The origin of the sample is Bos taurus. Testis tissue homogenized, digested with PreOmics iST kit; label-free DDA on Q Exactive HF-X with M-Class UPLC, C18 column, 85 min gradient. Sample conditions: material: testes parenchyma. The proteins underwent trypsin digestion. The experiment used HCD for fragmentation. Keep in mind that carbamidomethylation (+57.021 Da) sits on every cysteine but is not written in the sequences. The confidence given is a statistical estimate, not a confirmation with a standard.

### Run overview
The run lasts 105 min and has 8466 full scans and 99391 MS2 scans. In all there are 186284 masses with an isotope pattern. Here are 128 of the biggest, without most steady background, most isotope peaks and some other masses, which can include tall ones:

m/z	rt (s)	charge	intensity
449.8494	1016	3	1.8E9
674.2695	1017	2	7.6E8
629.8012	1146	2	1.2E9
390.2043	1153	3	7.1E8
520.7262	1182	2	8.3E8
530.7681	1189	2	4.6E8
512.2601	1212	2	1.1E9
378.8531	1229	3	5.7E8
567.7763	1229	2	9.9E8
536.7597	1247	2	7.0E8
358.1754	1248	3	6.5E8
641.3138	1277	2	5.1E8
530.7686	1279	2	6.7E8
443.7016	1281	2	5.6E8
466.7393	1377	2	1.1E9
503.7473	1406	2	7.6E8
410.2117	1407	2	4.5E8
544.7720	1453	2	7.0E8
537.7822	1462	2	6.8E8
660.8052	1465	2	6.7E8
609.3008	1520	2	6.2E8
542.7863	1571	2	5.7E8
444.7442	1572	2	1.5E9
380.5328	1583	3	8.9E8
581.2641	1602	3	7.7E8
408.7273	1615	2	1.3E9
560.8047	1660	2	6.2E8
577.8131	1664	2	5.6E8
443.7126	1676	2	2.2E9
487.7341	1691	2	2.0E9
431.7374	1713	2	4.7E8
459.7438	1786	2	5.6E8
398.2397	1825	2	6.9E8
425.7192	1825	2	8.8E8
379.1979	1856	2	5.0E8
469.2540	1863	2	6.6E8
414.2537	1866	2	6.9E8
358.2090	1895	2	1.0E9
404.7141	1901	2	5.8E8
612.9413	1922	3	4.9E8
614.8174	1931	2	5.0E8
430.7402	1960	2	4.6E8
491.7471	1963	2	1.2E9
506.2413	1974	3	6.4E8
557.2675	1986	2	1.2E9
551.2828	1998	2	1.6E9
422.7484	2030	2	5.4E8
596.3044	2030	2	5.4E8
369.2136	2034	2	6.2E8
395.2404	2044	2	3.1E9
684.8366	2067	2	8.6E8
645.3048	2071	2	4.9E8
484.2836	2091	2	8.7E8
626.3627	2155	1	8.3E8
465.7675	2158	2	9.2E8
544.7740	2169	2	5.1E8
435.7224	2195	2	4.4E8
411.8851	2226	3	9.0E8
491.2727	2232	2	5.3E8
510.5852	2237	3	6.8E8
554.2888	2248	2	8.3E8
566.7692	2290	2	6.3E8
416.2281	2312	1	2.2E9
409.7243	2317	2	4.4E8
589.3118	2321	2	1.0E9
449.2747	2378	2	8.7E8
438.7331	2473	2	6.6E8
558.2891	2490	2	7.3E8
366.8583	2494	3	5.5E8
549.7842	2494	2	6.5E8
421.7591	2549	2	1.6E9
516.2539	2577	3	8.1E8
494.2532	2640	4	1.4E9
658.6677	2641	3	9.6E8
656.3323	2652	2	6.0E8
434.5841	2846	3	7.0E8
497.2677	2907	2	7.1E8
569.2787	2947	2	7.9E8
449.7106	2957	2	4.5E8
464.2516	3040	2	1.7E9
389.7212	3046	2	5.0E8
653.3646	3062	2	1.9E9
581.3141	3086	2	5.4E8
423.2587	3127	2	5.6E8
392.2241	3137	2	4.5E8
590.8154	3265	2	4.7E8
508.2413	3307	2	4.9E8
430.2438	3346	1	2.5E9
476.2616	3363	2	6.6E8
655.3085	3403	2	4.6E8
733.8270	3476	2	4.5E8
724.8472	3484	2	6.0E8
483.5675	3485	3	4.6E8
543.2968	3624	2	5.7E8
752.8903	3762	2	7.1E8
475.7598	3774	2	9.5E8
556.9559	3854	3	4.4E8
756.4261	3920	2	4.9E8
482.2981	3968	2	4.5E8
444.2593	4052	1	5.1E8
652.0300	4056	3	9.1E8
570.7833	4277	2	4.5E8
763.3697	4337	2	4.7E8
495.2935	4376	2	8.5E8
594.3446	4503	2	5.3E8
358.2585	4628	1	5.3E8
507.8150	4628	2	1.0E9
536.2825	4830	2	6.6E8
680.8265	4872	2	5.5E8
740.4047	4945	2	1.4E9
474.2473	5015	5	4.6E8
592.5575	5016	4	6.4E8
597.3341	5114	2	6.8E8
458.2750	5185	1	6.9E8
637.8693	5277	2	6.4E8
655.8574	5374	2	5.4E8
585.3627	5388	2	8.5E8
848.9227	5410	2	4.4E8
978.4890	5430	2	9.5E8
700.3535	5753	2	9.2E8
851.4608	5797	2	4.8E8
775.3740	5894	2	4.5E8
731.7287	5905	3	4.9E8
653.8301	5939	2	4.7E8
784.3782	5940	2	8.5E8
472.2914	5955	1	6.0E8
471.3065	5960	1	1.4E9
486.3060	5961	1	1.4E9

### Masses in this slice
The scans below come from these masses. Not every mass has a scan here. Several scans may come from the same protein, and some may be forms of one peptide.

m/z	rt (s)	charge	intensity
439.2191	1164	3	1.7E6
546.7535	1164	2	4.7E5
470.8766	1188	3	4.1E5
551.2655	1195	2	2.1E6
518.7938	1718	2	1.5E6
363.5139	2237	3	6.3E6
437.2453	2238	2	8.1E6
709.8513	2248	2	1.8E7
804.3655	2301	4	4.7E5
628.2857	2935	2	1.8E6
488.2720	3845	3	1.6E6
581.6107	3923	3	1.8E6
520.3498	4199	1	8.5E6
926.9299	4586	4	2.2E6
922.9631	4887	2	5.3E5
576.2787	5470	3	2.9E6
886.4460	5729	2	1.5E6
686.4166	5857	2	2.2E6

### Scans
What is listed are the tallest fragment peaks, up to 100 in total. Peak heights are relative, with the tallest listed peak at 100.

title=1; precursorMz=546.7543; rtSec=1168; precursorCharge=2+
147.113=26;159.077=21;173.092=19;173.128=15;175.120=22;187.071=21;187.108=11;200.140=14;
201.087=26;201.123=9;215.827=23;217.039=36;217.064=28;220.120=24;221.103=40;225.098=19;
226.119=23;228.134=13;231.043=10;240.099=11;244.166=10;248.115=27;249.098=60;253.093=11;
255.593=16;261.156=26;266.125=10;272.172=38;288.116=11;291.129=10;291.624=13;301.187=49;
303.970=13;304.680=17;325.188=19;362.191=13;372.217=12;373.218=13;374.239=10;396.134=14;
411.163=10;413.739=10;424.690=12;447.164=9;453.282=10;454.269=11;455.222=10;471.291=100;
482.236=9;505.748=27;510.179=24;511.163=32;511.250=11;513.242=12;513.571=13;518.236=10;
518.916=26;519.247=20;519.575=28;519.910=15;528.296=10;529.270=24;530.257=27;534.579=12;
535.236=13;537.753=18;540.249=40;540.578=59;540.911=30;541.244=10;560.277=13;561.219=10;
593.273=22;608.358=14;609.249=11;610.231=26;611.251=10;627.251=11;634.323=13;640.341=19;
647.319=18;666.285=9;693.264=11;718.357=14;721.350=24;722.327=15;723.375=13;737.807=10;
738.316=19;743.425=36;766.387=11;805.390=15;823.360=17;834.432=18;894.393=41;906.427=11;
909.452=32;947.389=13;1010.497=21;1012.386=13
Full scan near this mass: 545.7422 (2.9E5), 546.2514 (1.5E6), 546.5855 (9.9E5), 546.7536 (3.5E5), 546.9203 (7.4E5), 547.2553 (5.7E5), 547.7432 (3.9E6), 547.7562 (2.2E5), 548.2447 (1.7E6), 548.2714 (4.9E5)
Ion assignments: y1+ at 147.113 | y3+ at 301.187 | y5+ at 560.277 | y6+ at 647.319 | y7+ at 718.357 | y8+ at 805.390 | y9+ at 906.427 | b2+ at 187.071 | b3+ at 288.116 | b7+ at 693.264 | y2-NH3+ at 187.108 | a2+ at 159.077 | precursor-H2O++ at 537.753
Best candidate: DATSASCVPGK
Confidence in the match: 0.90
From: CRK SH3-binding GNRP (RAPGEF1, A0A3Q1LXN8)
Looks chimeric with: QHM(ox)DVTGEDHPLNK/3 at m/z 546.25, with y2+ at 261.156 | b2+ at 266.125 | y3+ at 374.239 | y4+ at 471.291 | y6+ at 723.375 | y9+ at 1010.497

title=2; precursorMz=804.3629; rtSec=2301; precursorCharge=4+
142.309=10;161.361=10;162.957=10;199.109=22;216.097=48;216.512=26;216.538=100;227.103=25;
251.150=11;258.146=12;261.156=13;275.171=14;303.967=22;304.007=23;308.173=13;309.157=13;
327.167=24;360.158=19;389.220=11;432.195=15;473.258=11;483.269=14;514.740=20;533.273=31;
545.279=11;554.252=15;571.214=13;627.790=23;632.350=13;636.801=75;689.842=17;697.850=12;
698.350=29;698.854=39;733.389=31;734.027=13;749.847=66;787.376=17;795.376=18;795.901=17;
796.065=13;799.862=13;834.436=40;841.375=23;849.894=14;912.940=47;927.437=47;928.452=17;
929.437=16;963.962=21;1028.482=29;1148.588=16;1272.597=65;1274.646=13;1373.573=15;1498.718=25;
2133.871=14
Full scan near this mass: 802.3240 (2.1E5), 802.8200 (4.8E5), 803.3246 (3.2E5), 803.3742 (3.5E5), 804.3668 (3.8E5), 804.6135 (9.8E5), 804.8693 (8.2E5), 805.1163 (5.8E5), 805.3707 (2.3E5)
Ion assignments: y2+ at 275.171 | y4+ at 483.269 | y9+ at 927.437 | y10+ at 1028.482 | y10++ at 514.740 | y12+ at 1272.597 | y12++ at 636.801 | y14+ at 1498.718 | y14++ at 749.847 | y17++ at 912.940 | b2+ at 216.097 | y2-NH3+ at 258.146 | y7-H2O+ at 795.376 | y12-H2O++ at 627.790 | b13-NH3+ at 1373.573 | precursor-H2O++++ at 799.862 | internal PTQ-H2O at 309.157 | internal PTQ at 327.167
Best candidate: TNSDSALHQSTM(ox)TPTQPEPFTGGSQDAHQK
Confidence in the match: 0.90
From: CRTC1 protein (CRTC1, A1A4H5)

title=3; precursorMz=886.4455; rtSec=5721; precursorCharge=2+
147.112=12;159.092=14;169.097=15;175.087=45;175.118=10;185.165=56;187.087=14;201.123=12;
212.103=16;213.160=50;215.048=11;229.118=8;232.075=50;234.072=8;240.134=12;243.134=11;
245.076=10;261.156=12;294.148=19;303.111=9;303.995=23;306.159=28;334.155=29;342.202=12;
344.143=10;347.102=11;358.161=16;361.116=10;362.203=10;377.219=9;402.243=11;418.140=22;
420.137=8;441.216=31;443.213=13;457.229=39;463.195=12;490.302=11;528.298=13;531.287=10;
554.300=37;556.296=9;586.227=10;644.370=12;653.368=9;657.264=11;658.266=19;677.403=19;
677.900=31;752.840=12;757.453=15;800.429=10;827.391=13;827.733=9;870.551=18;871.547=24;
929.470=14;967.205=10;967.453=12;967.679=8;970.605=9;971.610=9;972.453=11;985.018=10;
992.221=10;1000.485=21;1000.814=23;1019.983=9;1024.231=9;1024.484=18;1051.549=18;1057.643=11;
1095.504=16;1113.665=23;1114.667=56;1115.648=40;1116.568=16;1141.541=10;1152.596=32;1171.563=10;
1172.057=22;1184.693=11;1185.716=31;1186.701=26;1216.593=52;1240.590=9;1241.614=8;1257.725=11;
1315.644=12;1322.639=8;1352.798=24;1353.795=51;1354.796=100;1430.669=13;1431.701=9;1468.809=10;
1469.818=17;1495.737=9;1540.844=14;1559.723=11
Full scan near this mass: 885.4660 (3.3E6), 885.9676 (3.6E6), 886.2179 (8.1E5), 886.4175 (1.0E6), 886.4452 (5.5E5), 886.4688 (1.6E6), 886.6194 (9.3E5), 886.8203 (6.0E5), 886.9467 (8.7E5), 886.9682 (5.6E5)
Ion assignments: y1+ at 147.112 | y2+ at 294.148 | y3+ at 441.216 | y4+ at 554.300 | y5+ at 653.368 | y6+ at 800.429 | y7+ at 929.470 | y10+ at 1216.593 | y11+ at 1315.644 | y12+ at 1430.669 | y13+ at 1559.723 | b2+ at 213.160 | b3+ at 342.202 | b4+ at 457.229 | b5+ at 556.296 | b9+ at 972.453 | y3-CH4SO+ at 377.219 | y4-CH4SO+ at 490.302 | y9-CH4SO+ at 1051.549 | y10-CH4SO+ at 1152.596 | y13-CH4SO+ at 1495.737 | a2+ at 185.165 | a5+ at 528.298 | internal EDV at 344.143 | internal LED at 358.161
Best candidate: VLEDVTGEEFVLFM(ox)K
Confidence in the match: 0.99
From: Apoptosis inhibitor 5 (API5, E1BEI0)
Looks chimeric with: ACADPAAGSVILLENLR/2 at m/z 885.47, with y1+ at 175.118 | b2+ at 232.075 | b3+ at 303.111 | y3+ at 402.243 | b4+ at 418.140 | y4+ at 531.287 | b6+ at 586.227 | y5+ at 644.370 | b7+ at 657.264 | y6+ at 757.453 | y10+ at 1113.665 | y11+ at 1184.693

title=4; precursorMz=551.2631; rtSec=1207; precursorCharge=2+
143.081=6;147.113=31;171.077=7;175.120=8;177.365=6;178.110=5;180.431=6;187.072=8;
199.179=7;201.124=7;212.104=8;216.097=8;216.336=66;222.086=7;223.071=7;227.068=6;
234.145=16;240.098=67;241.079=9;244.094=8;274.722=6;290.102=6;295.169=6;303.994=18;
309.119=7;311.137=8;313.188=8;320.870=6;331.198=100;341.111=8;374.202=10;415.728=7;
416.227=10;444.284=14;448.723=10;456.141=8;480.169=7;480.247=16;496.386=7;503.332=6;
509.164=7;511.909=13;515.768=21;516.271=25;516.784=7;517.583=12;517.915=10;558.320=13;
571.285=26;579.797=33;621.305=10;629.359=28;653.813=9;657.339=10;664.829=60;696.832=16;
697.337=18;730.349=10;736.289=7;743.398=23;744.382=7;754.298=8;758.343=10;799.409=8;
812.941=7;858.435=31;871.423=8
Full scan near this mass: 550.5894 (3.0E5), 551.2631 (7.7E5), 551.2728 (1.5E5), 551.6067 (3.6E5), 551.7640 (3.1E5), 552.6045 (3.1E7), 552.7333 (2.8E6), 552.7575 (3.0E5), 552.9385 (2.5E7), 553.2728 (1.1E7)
Ion assignments: y1+ at 147.113 | y2+ at 234.145 | y3+ at 331.198 | y4+ at 444.284 | y5+ at 558.320 | y6+ at 629.359 | y7+ at 743.398 | y8+ at 858.435 | b3+ at 244.094 | y3-H2O+ at 313.188 | b4-H2O+ at 341.111 | b5-NH3+ at 456.141 | b8-NH3+ at 754.298 | a3+ at 216.097
Best candidate: GGEDNANLPSK
Confidence in the match: 0.99
From: Nitric oxide-associated protein 1 (NOA1, Q32LB9)

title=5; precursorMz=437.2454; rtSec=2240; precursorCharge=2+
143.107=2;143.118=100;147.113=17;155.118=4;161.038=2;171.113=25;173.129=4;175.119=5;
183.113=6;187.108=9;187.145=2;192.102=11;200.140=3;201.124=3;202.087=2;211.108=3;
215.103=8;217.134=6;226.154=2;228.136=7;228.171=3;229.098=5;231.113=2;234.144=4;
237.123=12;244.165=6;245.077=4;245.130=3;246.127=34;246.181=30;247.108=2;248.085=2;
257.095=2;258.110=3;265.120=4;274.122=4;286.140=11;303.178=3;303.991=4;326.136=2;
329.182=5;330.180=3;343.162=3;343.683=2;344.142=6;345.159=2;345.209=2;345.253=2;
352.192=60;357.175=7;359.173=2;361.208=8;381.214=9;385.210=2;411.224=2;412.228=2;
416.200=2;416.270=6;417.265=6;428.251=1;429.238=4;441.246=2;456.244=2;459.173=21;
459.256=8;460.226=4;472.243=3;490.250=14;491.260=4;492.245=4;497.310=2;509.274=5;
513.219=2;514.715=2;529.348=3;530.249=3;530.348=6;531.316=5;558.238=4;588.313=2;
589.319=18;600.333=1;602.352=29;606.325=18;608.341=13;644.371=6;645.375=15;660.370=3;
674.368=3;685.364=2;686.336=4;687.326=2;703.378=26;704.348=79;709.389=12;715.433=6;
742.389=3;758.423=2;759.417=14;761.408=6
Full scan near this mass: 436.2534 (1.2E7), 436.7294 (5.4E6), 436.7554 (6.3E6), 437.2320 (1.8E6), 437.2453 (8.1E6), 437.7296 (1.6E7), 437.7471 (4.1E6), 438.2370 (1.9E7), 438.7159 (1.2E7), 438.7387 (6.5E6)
Ion assignments: y1+ at 147.113 | y2+ at 244.165 | y3+ at 345.209 | y4+ at 459.256 | y5+ at 606.325 | y6+ at 703.378 | y6++ at 352.192 | b2+ at 171.113 | y2-H2O+ at 226.154 | y4-H2O+ at 441.246 | y5-H2O+ at 588.313 | y6-H2O+ at 685.364 | y6-NH3++ at 343.683 | a2+ at 143.118 | internal PFN at 359.173
Best candidate: AVPFNTPK
Confidence in the match: 0.99
From: Coiled-coil domain-containing protein 124 (CCDC124, Q2TBV6)
Looks chimeric with: LNDLIQR/2 at m/z 436.25, with y1+ at 175.119 | b2+ at 228.136 | y2+ at 303.178 | b3+ at 343.162 | b4+ at 456.244 | y4+ at 529.348 | y5+ at 644.371

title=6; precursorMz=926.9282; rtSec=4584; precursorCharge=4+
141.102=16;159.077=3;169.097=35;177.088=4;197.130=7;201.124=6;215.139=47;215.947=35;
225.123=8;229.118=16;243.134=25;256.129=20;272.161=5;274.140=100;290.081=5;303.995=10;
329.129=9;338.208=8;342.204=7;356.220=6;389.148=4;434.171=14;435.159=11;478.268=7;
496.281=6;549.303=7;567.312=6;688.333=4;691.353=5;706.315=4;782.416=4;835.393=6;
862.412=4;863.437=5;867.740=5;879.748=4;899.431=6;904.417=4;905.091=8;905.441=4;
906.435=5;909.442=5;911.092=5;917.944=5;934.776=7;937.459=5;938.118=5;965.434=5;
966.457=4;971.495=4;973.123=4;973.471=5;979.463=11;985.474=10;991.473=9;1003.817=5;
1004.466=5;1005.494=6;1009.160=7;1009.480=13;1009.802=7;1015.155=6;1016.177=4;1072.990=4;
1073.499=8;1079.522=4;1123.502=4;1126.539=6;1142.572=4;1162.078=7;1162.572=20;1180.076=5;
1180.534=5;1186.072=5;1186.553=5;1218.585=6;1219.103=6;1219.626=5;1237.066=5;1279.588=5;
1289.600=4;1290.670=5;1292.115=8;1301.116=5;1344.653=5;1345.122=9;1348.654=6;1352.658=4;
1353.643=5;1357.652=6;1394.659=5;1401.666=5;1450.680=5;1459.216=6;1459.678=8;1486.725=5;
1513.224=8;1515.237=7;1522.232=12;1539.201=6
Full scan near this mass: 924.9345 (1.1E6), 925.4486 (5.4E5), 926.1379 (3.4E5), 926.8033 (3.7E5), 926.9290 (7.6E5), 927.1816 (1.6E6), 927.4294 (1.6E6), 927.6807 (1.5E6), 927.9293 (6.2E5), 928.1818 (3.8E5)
Ion assignments: y2+ at 177.088 | y3+ at 274.140 | y4+ at 434.171 | b2+ at 243.134 | b3+ at 356.220 | b20++ at 1072.990 | b22++ at 1186.072 | b24++ at 1301.116 | b24+++ at 867.740 | b25++ at 1357.652 | b25+++ at 905.441 | b28+++ at 991.473 | b29++ at 1522.232 | b29+++ at 1015.155 | y2-H2O+ at 159.077 | y3-H2O+ at 256.129 | b2-H2O+ at 225.123 | b3-H2O+ at 338.208 | b5-H2O+ at 496.281 | b6-H2O+ at 567.312 | b8-H2O+ at 782.416 | b24-H2O++ at 1292.115 | b25-H2O++ at 1348.654 | b29-H2O++ at 1513.224 | a2+ at 215.139 | internal LGT at 272.161 | internal CPA at 329.129 | internal DII at 342.204 | internal VEC at 389.148 | b20++ isotope at 1073.499
Best candidate: EILGTAQSVGCN(deam)VDGRHPHDIIDDINSGAVECPAS
Confidence in the match: 0.60
Next best: EILGTAQ(deam)SVGCNVDGRHPHDIIDDINSGAVECPAS (0.10); EILGTAQSVGCNVDGR(cit)HPHDIIDDINSGAVECPAS (0.05); none of these (0.25)
From: Large ribosomal subunit protein uL11 (RPL12, P61284), if the peptide is right

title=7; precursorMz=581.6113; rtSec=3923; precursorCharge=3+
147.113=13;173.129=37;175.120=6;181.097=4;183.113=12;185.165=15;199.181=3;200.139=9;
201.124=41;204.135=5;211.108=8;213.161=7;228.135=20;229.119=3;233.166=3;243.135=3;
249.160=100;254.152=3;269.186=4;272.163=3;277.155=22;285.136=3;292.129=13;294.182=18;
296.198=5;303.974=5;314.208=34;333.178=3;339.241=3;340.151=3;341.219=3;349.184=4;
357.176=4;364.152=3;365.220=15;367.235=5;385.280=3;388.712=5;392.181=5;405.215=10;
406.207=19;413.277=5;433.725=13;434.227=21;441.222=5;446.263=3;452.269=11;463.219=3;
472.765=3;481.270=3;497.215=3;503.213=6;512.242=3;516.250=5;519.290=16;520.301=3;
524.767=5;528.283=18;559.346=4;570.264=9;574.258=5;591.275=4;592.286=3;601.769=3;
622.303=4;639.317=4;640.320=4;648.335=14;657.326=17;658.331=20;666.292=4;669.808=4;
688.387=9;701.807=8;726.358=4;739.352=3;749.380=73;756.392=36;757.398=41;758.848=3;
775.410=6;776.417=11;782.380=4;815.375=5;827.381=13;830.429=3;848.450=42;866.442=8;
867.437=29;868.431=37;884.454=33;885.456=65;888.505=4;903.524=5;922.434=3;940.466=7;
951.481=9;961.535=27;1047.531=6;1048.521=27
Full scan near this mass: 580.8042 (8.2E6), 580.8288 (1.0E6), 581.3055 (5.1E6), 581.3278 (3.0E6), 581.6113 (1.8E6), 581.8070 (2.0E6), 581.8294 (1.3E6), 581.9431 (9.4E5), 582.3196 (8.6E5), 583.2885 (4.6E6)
Ion assignments: y1+ at 175.120 | y3+ at 441.222 | y4+ at 570.264 | y6+ at 827.381 | y7+ at 940.466 | y9++ at 601.769 | y10++ at 666.292 | y11++ at 701.807 | y13++ at 815.375 | b2+ at 228.135 | b3+ at 341.219 | y11-CH4SO++ at 669.808 | b2-NH3+ at 211.108 | a2+ at 200.139
Best candidate: INLAEDM(ox)LAWEHER
Confidence in the match: 0.90
From: BOS complex subunit NCLN (NCLN, A0AAA9TFI9)
Looks chimeric with: SLLVTELGSSR/2 at m/z 581.33, with b2+ at 201.124 | b3+ at 314.208 | y3+ at 349.184 | y4+ at 406.207 | b4+ at 413.277 | y5+ at 519.290 | y6+ at 648.335 | y7+ at 749.380 | y8+ at 848.450 | y9+ at 961.535

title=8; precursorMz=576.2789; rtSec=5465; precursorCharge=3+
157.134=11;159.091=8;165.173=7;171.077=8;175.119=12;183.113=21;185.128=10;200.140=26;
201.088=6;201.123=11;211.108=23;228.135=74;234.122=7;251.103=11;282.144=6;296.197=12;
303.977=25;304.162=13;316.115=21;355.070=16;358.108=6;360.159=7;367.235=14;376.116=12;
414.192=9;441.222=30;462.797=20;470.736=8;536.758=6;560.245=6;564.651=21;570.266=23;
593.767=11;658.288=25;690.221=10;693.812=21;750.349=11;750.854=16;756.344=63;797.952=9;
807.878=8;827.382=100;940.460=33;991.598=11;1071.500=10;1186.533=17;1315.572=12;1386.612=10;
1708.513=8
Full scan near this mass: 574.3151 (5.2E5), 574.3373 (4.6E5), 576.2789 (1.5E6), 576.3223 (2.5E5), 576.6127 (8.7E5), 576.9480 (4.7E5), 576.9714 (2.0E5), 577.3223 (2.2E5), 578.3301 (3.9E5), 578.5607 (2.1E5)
Against scan 7, this peptide measures about 16.00 Da lighter. Recurring here: scan 7's b2+, y1+, y3+, y4+, y6+ and y7+. Moved by the same mass, divided by the ion's charge: scan 7's y9++ to 593.767, y10++ to 658.288, y11++ to 693.812.
Ion assignments: y1+ at 175.119 | y2+ at 304.162 | y3+ at 441.222 | y4+ at 570.266 | y5+ at 756.344 | y6+ at 827.382 | y6++ at 414.192 | y7+ at 940.460 | y7++ at 470.736 | y8+ at 1071.500 | y9+ at 1186.533 | y9++ at 593.767 | y10+ at 1315.572 | y10++ at 658.288 | y11+ at 1386.612 | y11++ at 693.812 | y12++ at 750.349 | b2+ at 228.135 | b2-NH3+ at 211.108 | a2+ at 200.140 | internal LA-CO at 157.134 | internal LA at 185.128 | internal AE at 201.088 | internal AED at 316.115 | internal EDM-H2O at 358.108 | internal DML at 360.159 | internal EDM at 376.116 | imm(W) at 159.091 | y12++ isotope at 750.854
Best candidate: INLAEDMLAWEHER
Confidence in the match: 0.99
From: BOS complex subunit NCLN (NCLN, A0AAA9TFI9)

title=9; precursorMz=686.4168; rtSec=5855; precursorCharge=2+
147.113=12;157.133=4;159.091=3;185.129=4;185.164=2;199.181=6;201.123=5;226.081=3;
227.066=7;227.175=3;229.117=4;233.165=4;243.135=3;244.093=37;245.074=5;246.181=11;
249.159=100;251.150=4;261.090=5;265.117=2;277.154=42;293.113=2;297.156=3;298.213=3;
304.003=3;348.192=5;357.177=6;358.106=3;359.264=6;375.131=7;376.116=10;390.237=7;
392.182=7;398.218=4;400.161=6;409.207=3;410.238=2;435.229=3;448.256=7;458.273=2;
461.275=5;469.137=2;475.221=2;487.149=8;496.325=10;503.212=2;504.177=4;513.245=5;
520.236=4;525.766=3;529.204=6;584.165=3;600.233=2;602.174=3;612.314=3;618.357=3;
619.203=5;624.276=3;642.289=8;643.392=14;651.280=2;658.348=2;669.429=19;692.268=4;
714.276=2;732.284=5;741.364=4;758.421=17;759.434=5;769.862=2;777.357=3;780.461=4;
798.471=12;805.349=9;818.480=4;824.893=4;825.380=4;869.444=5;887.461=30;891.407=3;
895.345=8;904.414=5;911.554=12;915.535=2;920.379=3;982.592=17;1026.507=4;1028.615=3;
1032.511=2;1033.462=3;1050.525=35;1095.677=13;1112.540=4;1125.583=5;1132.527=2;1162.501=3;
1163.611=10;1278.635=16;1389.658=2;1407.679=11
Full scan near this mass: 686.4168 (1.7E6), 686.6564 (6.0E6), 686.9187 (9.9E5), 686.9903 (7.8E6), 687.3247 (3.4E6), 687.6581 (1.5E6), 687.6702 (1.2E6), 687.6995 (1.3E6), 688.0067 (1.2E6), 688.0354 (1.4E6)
Ion assignments: y1+ at 147.113 | y6+ at 669.429 | y7+ at 798.471 | y8+ at 911.554 | y9+ at 982.592 | y10+ at 1095.677 | b2+ at 277.154 | b3+ at 390.237 | b4+ at 461.275 | y7-H2O+ at 780.461 | a2+ at 249.159 | internal PAQ at 297.156 | internal IAI at 298.213 | internal YIA at 348.192 | internal PAQL at 410.238
Best candidate: IYIAIEPAQLLK
Confidence in the match: 0.99
From: Tensin 3 (TNS3, A0A3Q1MGZ2)
Looks chimeric with: YLDQMEDLYEDFHIVK/3 at m/z 686.66, with y2+ at 246.181 | y3+ at 359.264 | b3+ at 392.182 | y4+ at 496.325 | b4+ at 520.236 | y5+ at 643.392 | b5+ at 651.280 | y6+ at 758.421 | y7+ at 887.461 | b7+ at 895.345 | y8+ at 1050.525 | y9+ at 1163.611 | y10+ at 1278.635 | y11+ at 1407.679

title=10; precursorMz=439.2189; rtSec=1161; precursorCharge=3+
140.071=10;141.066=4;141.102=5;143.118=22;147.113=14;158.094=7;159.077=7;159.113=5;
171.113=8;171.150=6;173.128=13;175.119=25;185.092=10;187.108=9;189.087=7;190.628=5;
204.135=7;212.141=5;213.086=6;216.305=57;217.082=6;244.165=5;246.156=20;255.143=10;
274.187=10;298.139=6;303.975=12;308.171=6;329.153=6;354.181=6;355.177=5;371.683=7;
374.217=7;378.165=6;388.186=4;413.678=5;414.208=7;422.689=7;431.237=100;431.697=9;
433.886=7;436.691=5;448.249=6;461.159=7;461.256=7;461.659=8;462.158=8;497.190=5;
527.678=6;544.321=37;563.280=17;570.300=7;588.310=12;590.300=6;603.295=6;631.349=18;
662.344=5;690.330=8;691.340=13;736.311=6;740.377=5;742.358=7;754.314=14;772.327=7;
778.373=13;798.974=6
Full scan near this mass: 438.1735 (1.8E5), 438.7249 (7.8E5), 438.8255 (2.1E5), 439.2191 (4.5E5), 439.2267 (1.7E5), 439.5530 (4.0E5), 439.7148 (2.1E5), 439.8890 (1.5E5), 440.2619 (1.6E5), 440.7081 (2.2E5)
Ion assignments: y1+ at 175.119 | y2+ at 246.156 | y3+ at 374.217 | y4+ at 431.237 | y5+ at 544.321 | y6+ at 631.349 | b2+ at 171.113 | b3+ at 308.171 | b7+ at 772.327 | y1-NH3+ at 158.094 | y4-NH3+ at 414.208 | b7-H2O+ at 754.314 | a2+ at 143.118
Best candidate: VAHM(ox)ETSLGQAR
Confidence in the match: 0.99
From: Nestin (NES, A0AAA9SDR8)

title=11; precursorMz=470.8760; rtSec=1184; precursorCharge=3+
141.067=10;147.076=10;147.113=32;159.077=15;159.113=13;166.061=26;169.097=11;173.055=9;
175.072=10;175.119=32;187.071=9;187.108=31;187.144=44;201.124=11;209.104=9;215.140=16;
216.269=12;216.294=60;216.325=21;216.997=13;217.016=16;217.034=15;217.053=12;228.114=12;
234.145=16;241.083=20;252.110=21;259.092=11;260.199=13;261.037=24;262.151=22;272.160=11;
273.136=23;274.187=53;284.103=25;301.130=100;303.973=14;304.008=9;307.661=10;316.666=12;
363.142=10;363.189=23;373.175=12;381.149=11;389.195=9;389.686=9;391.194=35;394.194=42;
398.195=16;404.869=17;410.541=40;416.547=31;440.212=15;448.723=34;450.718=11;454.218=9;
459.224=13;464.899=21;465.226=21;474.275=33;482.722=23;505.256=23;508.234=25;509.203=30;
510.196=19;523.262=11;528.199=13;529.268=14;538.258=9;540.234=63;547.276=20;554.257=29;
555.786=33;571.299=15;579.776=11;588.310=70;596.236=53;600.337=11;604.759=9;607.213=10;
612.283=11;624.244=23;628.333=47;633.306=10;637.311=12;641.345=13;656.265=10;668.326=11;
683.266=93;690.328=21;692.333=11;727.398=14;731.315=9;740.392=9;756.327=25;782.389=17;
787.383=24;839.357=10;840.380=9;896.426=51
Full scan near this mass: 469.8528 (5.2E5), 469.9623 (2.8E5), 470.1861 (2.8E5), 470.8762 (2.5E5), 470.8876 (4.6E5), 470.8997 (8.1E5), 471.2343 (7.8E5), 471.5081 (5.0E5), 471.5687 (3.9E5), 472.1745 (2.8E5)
Ion assignments: y1+ at 147.113 | y2+ at 260.199 | y5+ at 633.306 | y6+ at 690.328 | y7+ at 787.383 | y7++ at 394.194 | b2+ at 252.110 | b3+ at 381.149 | b4+ at 510.196 | b5+ at 624.244 | b3-H2O+ at 363.142 | b5-NH3+ at 607.213
Best candidate: HNEENPGDEEIK
Confidence in the match: 0.90
From: Transcriptional regulator ATRX (ATRX, A0AAA9TT27)

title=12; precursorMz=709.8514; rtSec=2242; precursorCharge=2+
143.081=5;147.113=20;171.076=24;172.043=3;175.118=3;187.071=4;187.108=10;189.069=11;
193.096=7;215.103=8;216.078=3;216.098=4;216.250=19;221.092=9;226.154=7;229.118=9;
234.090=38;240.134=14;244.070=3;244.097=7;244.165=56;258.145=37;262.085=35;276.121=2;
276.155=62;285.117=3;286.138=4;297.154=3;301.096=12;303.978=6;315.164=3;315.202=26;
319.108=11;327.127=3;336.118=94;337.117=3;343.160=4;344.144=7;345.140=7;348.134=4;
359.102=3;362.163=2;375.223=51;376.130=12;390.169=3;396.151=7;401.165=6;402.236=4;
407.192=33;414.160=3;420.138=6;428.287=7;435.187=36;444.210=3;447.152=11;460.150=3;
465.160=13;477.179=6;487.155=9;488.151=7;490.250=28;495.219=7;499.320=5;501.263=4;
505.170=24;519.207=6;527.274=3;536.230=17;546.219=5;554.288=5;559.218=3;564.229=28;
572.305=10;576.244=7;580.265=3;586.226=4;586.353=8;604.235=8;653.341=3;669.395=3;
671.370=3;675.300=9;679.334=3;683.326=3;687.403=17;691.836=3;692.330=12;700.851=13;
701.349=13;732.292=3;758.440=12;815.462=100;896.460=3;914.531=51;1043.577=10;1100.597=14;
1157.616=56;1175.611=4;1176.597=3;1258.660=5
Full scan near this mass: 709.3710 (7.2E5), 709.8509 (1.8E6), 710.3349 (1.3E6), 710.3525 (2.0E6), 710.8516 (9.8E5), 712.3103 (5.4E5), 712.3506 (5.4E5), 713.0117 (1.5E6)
Ion assignments: y1+ at 147.113 | y2+ at 244.165 | y3+ at 315.202 | y4+ at 428.287 | y5+ at 499.320 | y6+ at 586.353 | y7+ at 687.403 | y8+ at 758.440 | y9+ at 815.462 | y10+ at 914.531 | y11+ at 1043.577 | y12+ at 1100.597 | y13+ at 1157.616 | y14+ at 1258.660 | b2+ at 262.085 | b3+ at 319.108 | b4+ at 376.130 | b5+ at 505.170 | b6+ at 604.235 | b8+ at 732.292 | y2-H2O+ at 226.154 | y7-H2O+ at 669.395 | b3-H2O+ at 301.096 | b5-H2O+ at 487.155 | b6-H2O+ at 586.226 | a2+ at 234.090 | a4+ at 348.134 | a5+ at 477.179 | a6+ at 576.244 | precursor-H2O++ at 700.851 | internal GE at 187.071 | internal TGG at 216.098 | internal EV at 229.118 | internal GEV at 286.138 | internal GGEV at 343.160 | internal TGGE at 345.140 | precursor-H2O++ isotope at 701.349
Best candidate: CTGGEVGATSALAPK
Confidence in the match: 0.99
From: Large ribosomal subunit protein uL11 (RPL12, P61284)

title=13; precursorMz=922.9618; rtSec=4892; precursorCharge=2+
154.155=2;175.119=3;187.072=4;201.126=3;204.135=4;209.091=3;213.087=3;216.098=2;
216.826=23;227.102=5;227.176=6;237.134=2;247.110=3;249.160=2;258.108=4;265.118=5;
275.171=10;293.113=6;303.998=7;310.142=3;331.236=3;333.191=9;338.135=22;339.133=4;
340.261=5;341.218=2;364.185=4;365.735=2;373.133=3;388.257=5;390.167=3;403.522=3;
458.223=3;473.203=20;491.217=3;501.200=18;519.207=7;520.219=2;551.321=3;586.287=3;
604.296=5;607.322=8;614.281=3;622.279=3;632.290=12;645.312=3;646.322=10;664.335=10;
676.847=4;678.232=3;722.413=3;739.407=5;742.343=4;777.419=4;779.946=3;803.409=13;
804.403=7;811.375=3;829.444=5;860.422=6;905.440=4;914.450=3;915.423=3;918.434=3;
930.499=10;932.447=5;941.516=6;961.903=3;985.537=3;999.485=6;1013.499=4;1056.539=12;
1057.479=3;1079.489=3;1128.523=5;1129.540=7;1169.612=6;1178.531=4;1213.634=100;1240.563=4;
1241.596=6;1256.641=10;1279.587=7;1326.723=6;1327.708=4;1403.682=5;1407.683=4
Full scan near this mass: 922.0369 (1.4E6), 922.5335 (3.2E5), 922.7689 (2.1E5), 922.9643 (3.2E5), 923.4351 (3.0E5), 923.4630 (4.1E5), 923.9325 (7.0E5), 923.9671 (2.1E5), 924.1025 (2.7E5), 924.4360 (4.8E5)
Ion assignments: y1+ at 175.119 | y9+ at 829.444 | y10+ at 930.499 | y12+ at 1213.634 | y12++ at 607.322 | y13+ at 1326.723 | b2+ at 227.102 | b4+ at 519.207 | b5+ at 632.290 | b7+ at 915.423 | b2-H2O+ at 209.091 | b3-H2O+ at 338.135 | b4-H2O+ at 501.200 | b5-H2O+ at 614.281 | a4+ at 491.217 | a5+ at 604.296 | precursor-NH3++ at 914.450 | internal PEY at 390.167
Best candidate: EPEYIPWTATSGPAGIR
Confidence in the match: 0.90
From: Nuclear pore complex protein Nup133 (NUP133, F1MM55)
Looks chimeric with: GEADAM(ox)SLDGGYLYIAGK/2 at m/z 923.93, with b2+ at 187.072 | y2+ at 204.135 | b3+ at 258.108 | y3+ at 275.171 | b4+ at 373.133 | y4+ at 388.257 | y5+ at 551.321 | y10+ at 1056.539 | y11+ at 1169.612 | y13+ at 1403.682

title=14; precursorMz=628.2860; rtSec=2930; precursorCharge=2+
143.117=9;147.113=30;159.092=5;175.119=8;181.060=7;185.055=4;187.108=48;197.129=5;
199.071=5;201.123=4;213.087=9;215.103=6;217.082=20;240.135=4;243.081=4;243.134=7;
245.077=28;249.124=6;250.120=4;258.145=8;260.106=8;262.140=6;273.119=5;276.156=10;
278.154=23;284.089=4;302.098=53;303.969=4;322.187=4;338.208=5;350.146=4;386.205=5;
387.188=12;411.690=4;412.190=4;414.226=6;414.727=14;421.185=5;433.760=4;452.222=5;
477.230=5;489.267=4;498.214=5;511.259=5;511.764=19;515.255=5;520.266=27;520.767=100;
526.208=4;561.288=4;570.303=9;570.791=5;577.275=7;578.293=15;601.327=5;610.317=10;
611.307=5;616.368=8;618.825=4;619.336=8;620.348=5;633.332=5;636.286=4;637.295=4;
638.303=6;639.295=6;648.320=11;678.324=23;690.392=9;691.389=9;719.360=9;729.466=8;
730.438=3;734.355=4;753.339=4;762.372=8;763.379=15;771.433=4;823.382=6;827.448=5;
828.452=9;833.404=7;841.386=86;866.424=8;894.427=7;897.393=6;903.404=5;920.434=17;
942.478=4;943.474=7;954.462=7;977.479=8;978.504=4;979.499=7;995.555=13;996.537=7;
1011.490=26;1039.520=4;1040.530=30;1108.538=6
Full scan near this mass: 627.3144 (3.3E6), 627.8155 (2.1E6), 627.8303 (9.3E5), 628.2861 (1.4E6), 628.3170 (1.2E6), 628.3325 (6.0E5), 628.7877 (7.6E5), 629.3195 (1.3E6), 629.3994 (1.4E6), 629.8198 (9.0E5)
Ion assignments: y1+ at 175.119 | y4+ at 577.275 | y5+ at 678.324 | y6+ at 841.386 | y7+ at 954.462 | y8+ at 1011.490 | b2+ at 245.077 | b3+ at 302.098 | y6-H2O+ at 823.382 | y6-H2O++ at 412.190 | b3-H2O+ at 284.089 | a2+ at 217.082
Best candidate: DEGIYTCELR
Confidence in the match: 0.99
From: Thy-1 membrane glycoprotein (THY1, F6QMY2)
Looks chimeric with: VCEHLNLLEK/2 at m/z 627.83, with y1+ at 147.113 | b2+ at 260.106 | y2+ at 276.156 | b4+ at 526.208 | y5+ at 616.368 | b5+ at 639.295 | b6+ at 753.339 | b8+ at 979.499 | y8+ at 995.555 | b9+ at 1108.538

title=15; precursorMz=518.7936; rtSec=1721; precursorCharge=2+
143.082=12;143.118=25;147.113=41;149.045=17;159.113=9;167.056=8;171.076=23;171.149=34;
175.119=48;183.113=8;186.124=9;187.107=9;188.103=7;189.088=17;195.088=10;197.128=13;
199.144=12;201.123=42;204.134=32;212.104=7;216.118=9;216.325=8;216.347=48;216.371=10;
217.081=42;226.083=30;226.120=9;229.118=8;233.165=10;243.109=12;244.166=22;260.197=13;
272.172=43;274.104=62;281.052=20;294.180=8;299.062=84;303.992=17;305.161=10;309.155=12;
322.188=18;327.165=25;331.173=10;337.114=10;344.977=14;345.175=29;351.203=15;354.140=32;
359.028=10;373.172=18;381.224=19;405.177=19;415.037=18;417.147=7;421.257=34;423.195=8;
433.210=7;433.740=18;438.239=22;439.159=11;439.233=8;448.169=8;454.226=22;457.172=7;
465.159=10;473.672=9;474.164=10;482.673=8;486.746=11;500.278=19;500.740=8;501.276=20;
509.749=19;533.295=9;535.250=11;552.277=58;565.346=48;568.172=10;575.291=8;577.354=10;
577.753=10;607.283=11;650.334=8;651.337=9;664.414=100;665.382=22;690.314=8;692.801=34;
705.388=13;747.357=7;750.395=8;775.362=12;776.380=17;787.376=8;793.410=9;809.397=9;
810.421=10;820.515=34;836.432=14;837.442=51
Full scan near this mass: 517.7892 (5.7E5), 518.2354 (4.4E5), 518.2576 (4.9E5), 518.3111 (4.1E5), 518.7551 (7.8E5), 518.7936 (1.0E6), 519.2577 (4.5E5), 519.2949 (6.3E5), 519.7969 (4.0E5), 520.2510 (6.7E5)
Ion assignments: y1+ at 147.113 | y2+ at 244.166 | y3+ at 381.224 | y5+ at 565.346 | y6+ at 664.414 | b2+ at 217.081 | b3+ at 274.104 | b4+ at 373.172 | b5-H2O+ at 454.226 | a2+ at 189.088 | a4+ at 345.175 | internal AIH at 322.188 | internal VAIH at 421.257
Best candidate: TDGVVAIHPK
Confidence in the match: 0.99
From: ATP-dependent DNA/RNA helicase DHX36 (DHX36, Q05B79)

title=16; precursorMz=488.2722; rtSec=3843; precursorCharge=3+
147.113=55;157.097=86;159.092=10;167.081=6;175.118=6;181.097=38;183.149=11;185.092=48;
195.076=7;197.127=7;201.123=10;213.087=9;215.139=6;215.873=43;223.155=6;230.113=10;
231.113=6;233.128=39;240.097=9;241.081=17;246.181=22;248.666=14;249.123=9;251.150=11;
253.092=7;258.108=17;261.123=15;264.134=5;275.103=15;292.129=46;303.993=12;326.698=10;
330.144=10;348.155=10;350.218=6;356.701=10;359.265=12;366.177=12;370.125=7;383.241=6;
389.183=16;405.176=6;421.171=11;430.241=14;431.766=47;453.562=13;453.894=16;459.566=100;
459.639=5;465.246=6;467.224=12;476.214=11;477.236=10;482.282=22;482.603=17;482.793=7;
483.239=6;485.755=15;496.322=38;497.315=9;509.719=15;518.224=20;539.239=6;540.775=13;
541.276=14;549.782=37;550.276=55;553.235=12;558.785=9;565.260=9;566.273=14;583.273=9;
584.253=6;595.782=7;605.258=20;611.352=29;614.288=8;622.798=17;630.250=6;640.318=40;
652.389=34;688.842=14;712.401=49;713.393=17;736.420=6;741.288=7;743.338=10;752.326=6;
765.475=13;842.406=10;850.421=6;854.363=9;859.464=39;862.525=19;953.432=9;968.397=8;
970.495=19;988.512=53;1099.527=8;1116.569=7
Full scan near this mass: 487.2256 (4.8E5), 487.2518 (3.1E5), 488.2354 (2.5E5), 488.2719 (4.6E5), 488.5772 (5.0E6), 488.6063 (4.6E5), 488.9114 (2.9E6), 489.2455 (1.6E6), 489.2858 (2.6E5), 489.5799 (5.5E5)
Ion assignments: y1+ at 175.118 | y6+ at 652.389 | y6++ at 326.698 | y7+ at 765.475 | y7++ at 383.241 | y8+ at 862.525 | y8++ at 431.766 | b2+ at 258.108 | b2-H2O+ at 240.097 | b2-NH3+ at 241.081 | b3-NH3+ at 370.125 | b5-H2O+ at 583.273 | b5-NH3+ at 584.253 | a2+ at 230.113
Best candidate: QEELTPLGVHLAR
Confidence in the match: 0.90
From: ATP-dependent DNA/RNA helicase DHX36 (DHX36, Q05B79)
Looks chimeric with: SPYQEFTDHLVK/3 at m/z 488.58, with y1+ at 147.113 | b2+ at 185.092 | y2+ at 246.181 | b3+ at 348.155 | y3+ at 359.265 | b4+ at 476.214 | y4+ at 496.322 | b5+ at 605.258 | y5+ at 611.352 | y6+ at 712.401 | b6+ at 752.326 | y7+ at 859.464 | b8+ at 968.397 | y8+ at 988.512 | y9+ at 1116.569

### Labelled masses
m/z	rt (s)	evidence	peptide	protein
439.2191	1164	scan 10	VAHM(ox)ETSLGQAR	NES
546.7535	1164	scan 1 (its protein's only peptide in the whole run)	DATSASCVPGK	RAPGEF1 (rests on one peptide)
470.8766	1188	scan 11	HNEENPGDEEIK	ATRX
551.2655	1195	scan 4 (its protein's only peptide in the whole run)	GGEDNANLPSK	NOA1 (rests on one peptide)
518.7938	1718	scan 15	TDGVVAIHPK	DHX36
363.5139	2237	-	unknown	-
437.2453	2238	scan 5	AVPFNTPK	CCDC124
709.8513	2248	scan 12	CTGGEVGATSALAPK	RPL12
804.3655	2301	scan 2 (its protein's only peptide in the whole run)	TNSDSALHQSTM(ox)TPTQPEPFTGGSQDAHQK	CRTC1 (rests on one peptide)
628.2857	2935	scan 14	DEGIYTCELR	THY1
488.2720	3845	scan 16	QEELTPLGVHLAR	DHX36
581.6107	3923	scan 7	INLAEDM(ox)LAWEHER	NCLN
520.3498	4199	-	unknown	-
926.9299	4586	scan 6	EILGTAQSVGCN(deam)VDGRHPHDIIDDINSGAVECPAS (uncertain)	RPL12, if the peptide is right
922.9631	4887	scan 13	EPEYIPWTATSGPAGIR	NUP133
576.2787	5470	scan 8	INLAEDMLAWEHER	NCLN
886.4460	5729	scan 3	VLEDVTGEEFVLFM(ox)K	API5
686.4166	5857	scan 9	IYIAIEPAQLLK	TNS3

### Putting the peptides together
- Scans 15 and 16: 2 peptides of ATP-dependent DNA/RNA helicase DHX36 (DHX36, Q05B79). These scans cover residues 685-697 and 865-874 of its 1010 residues.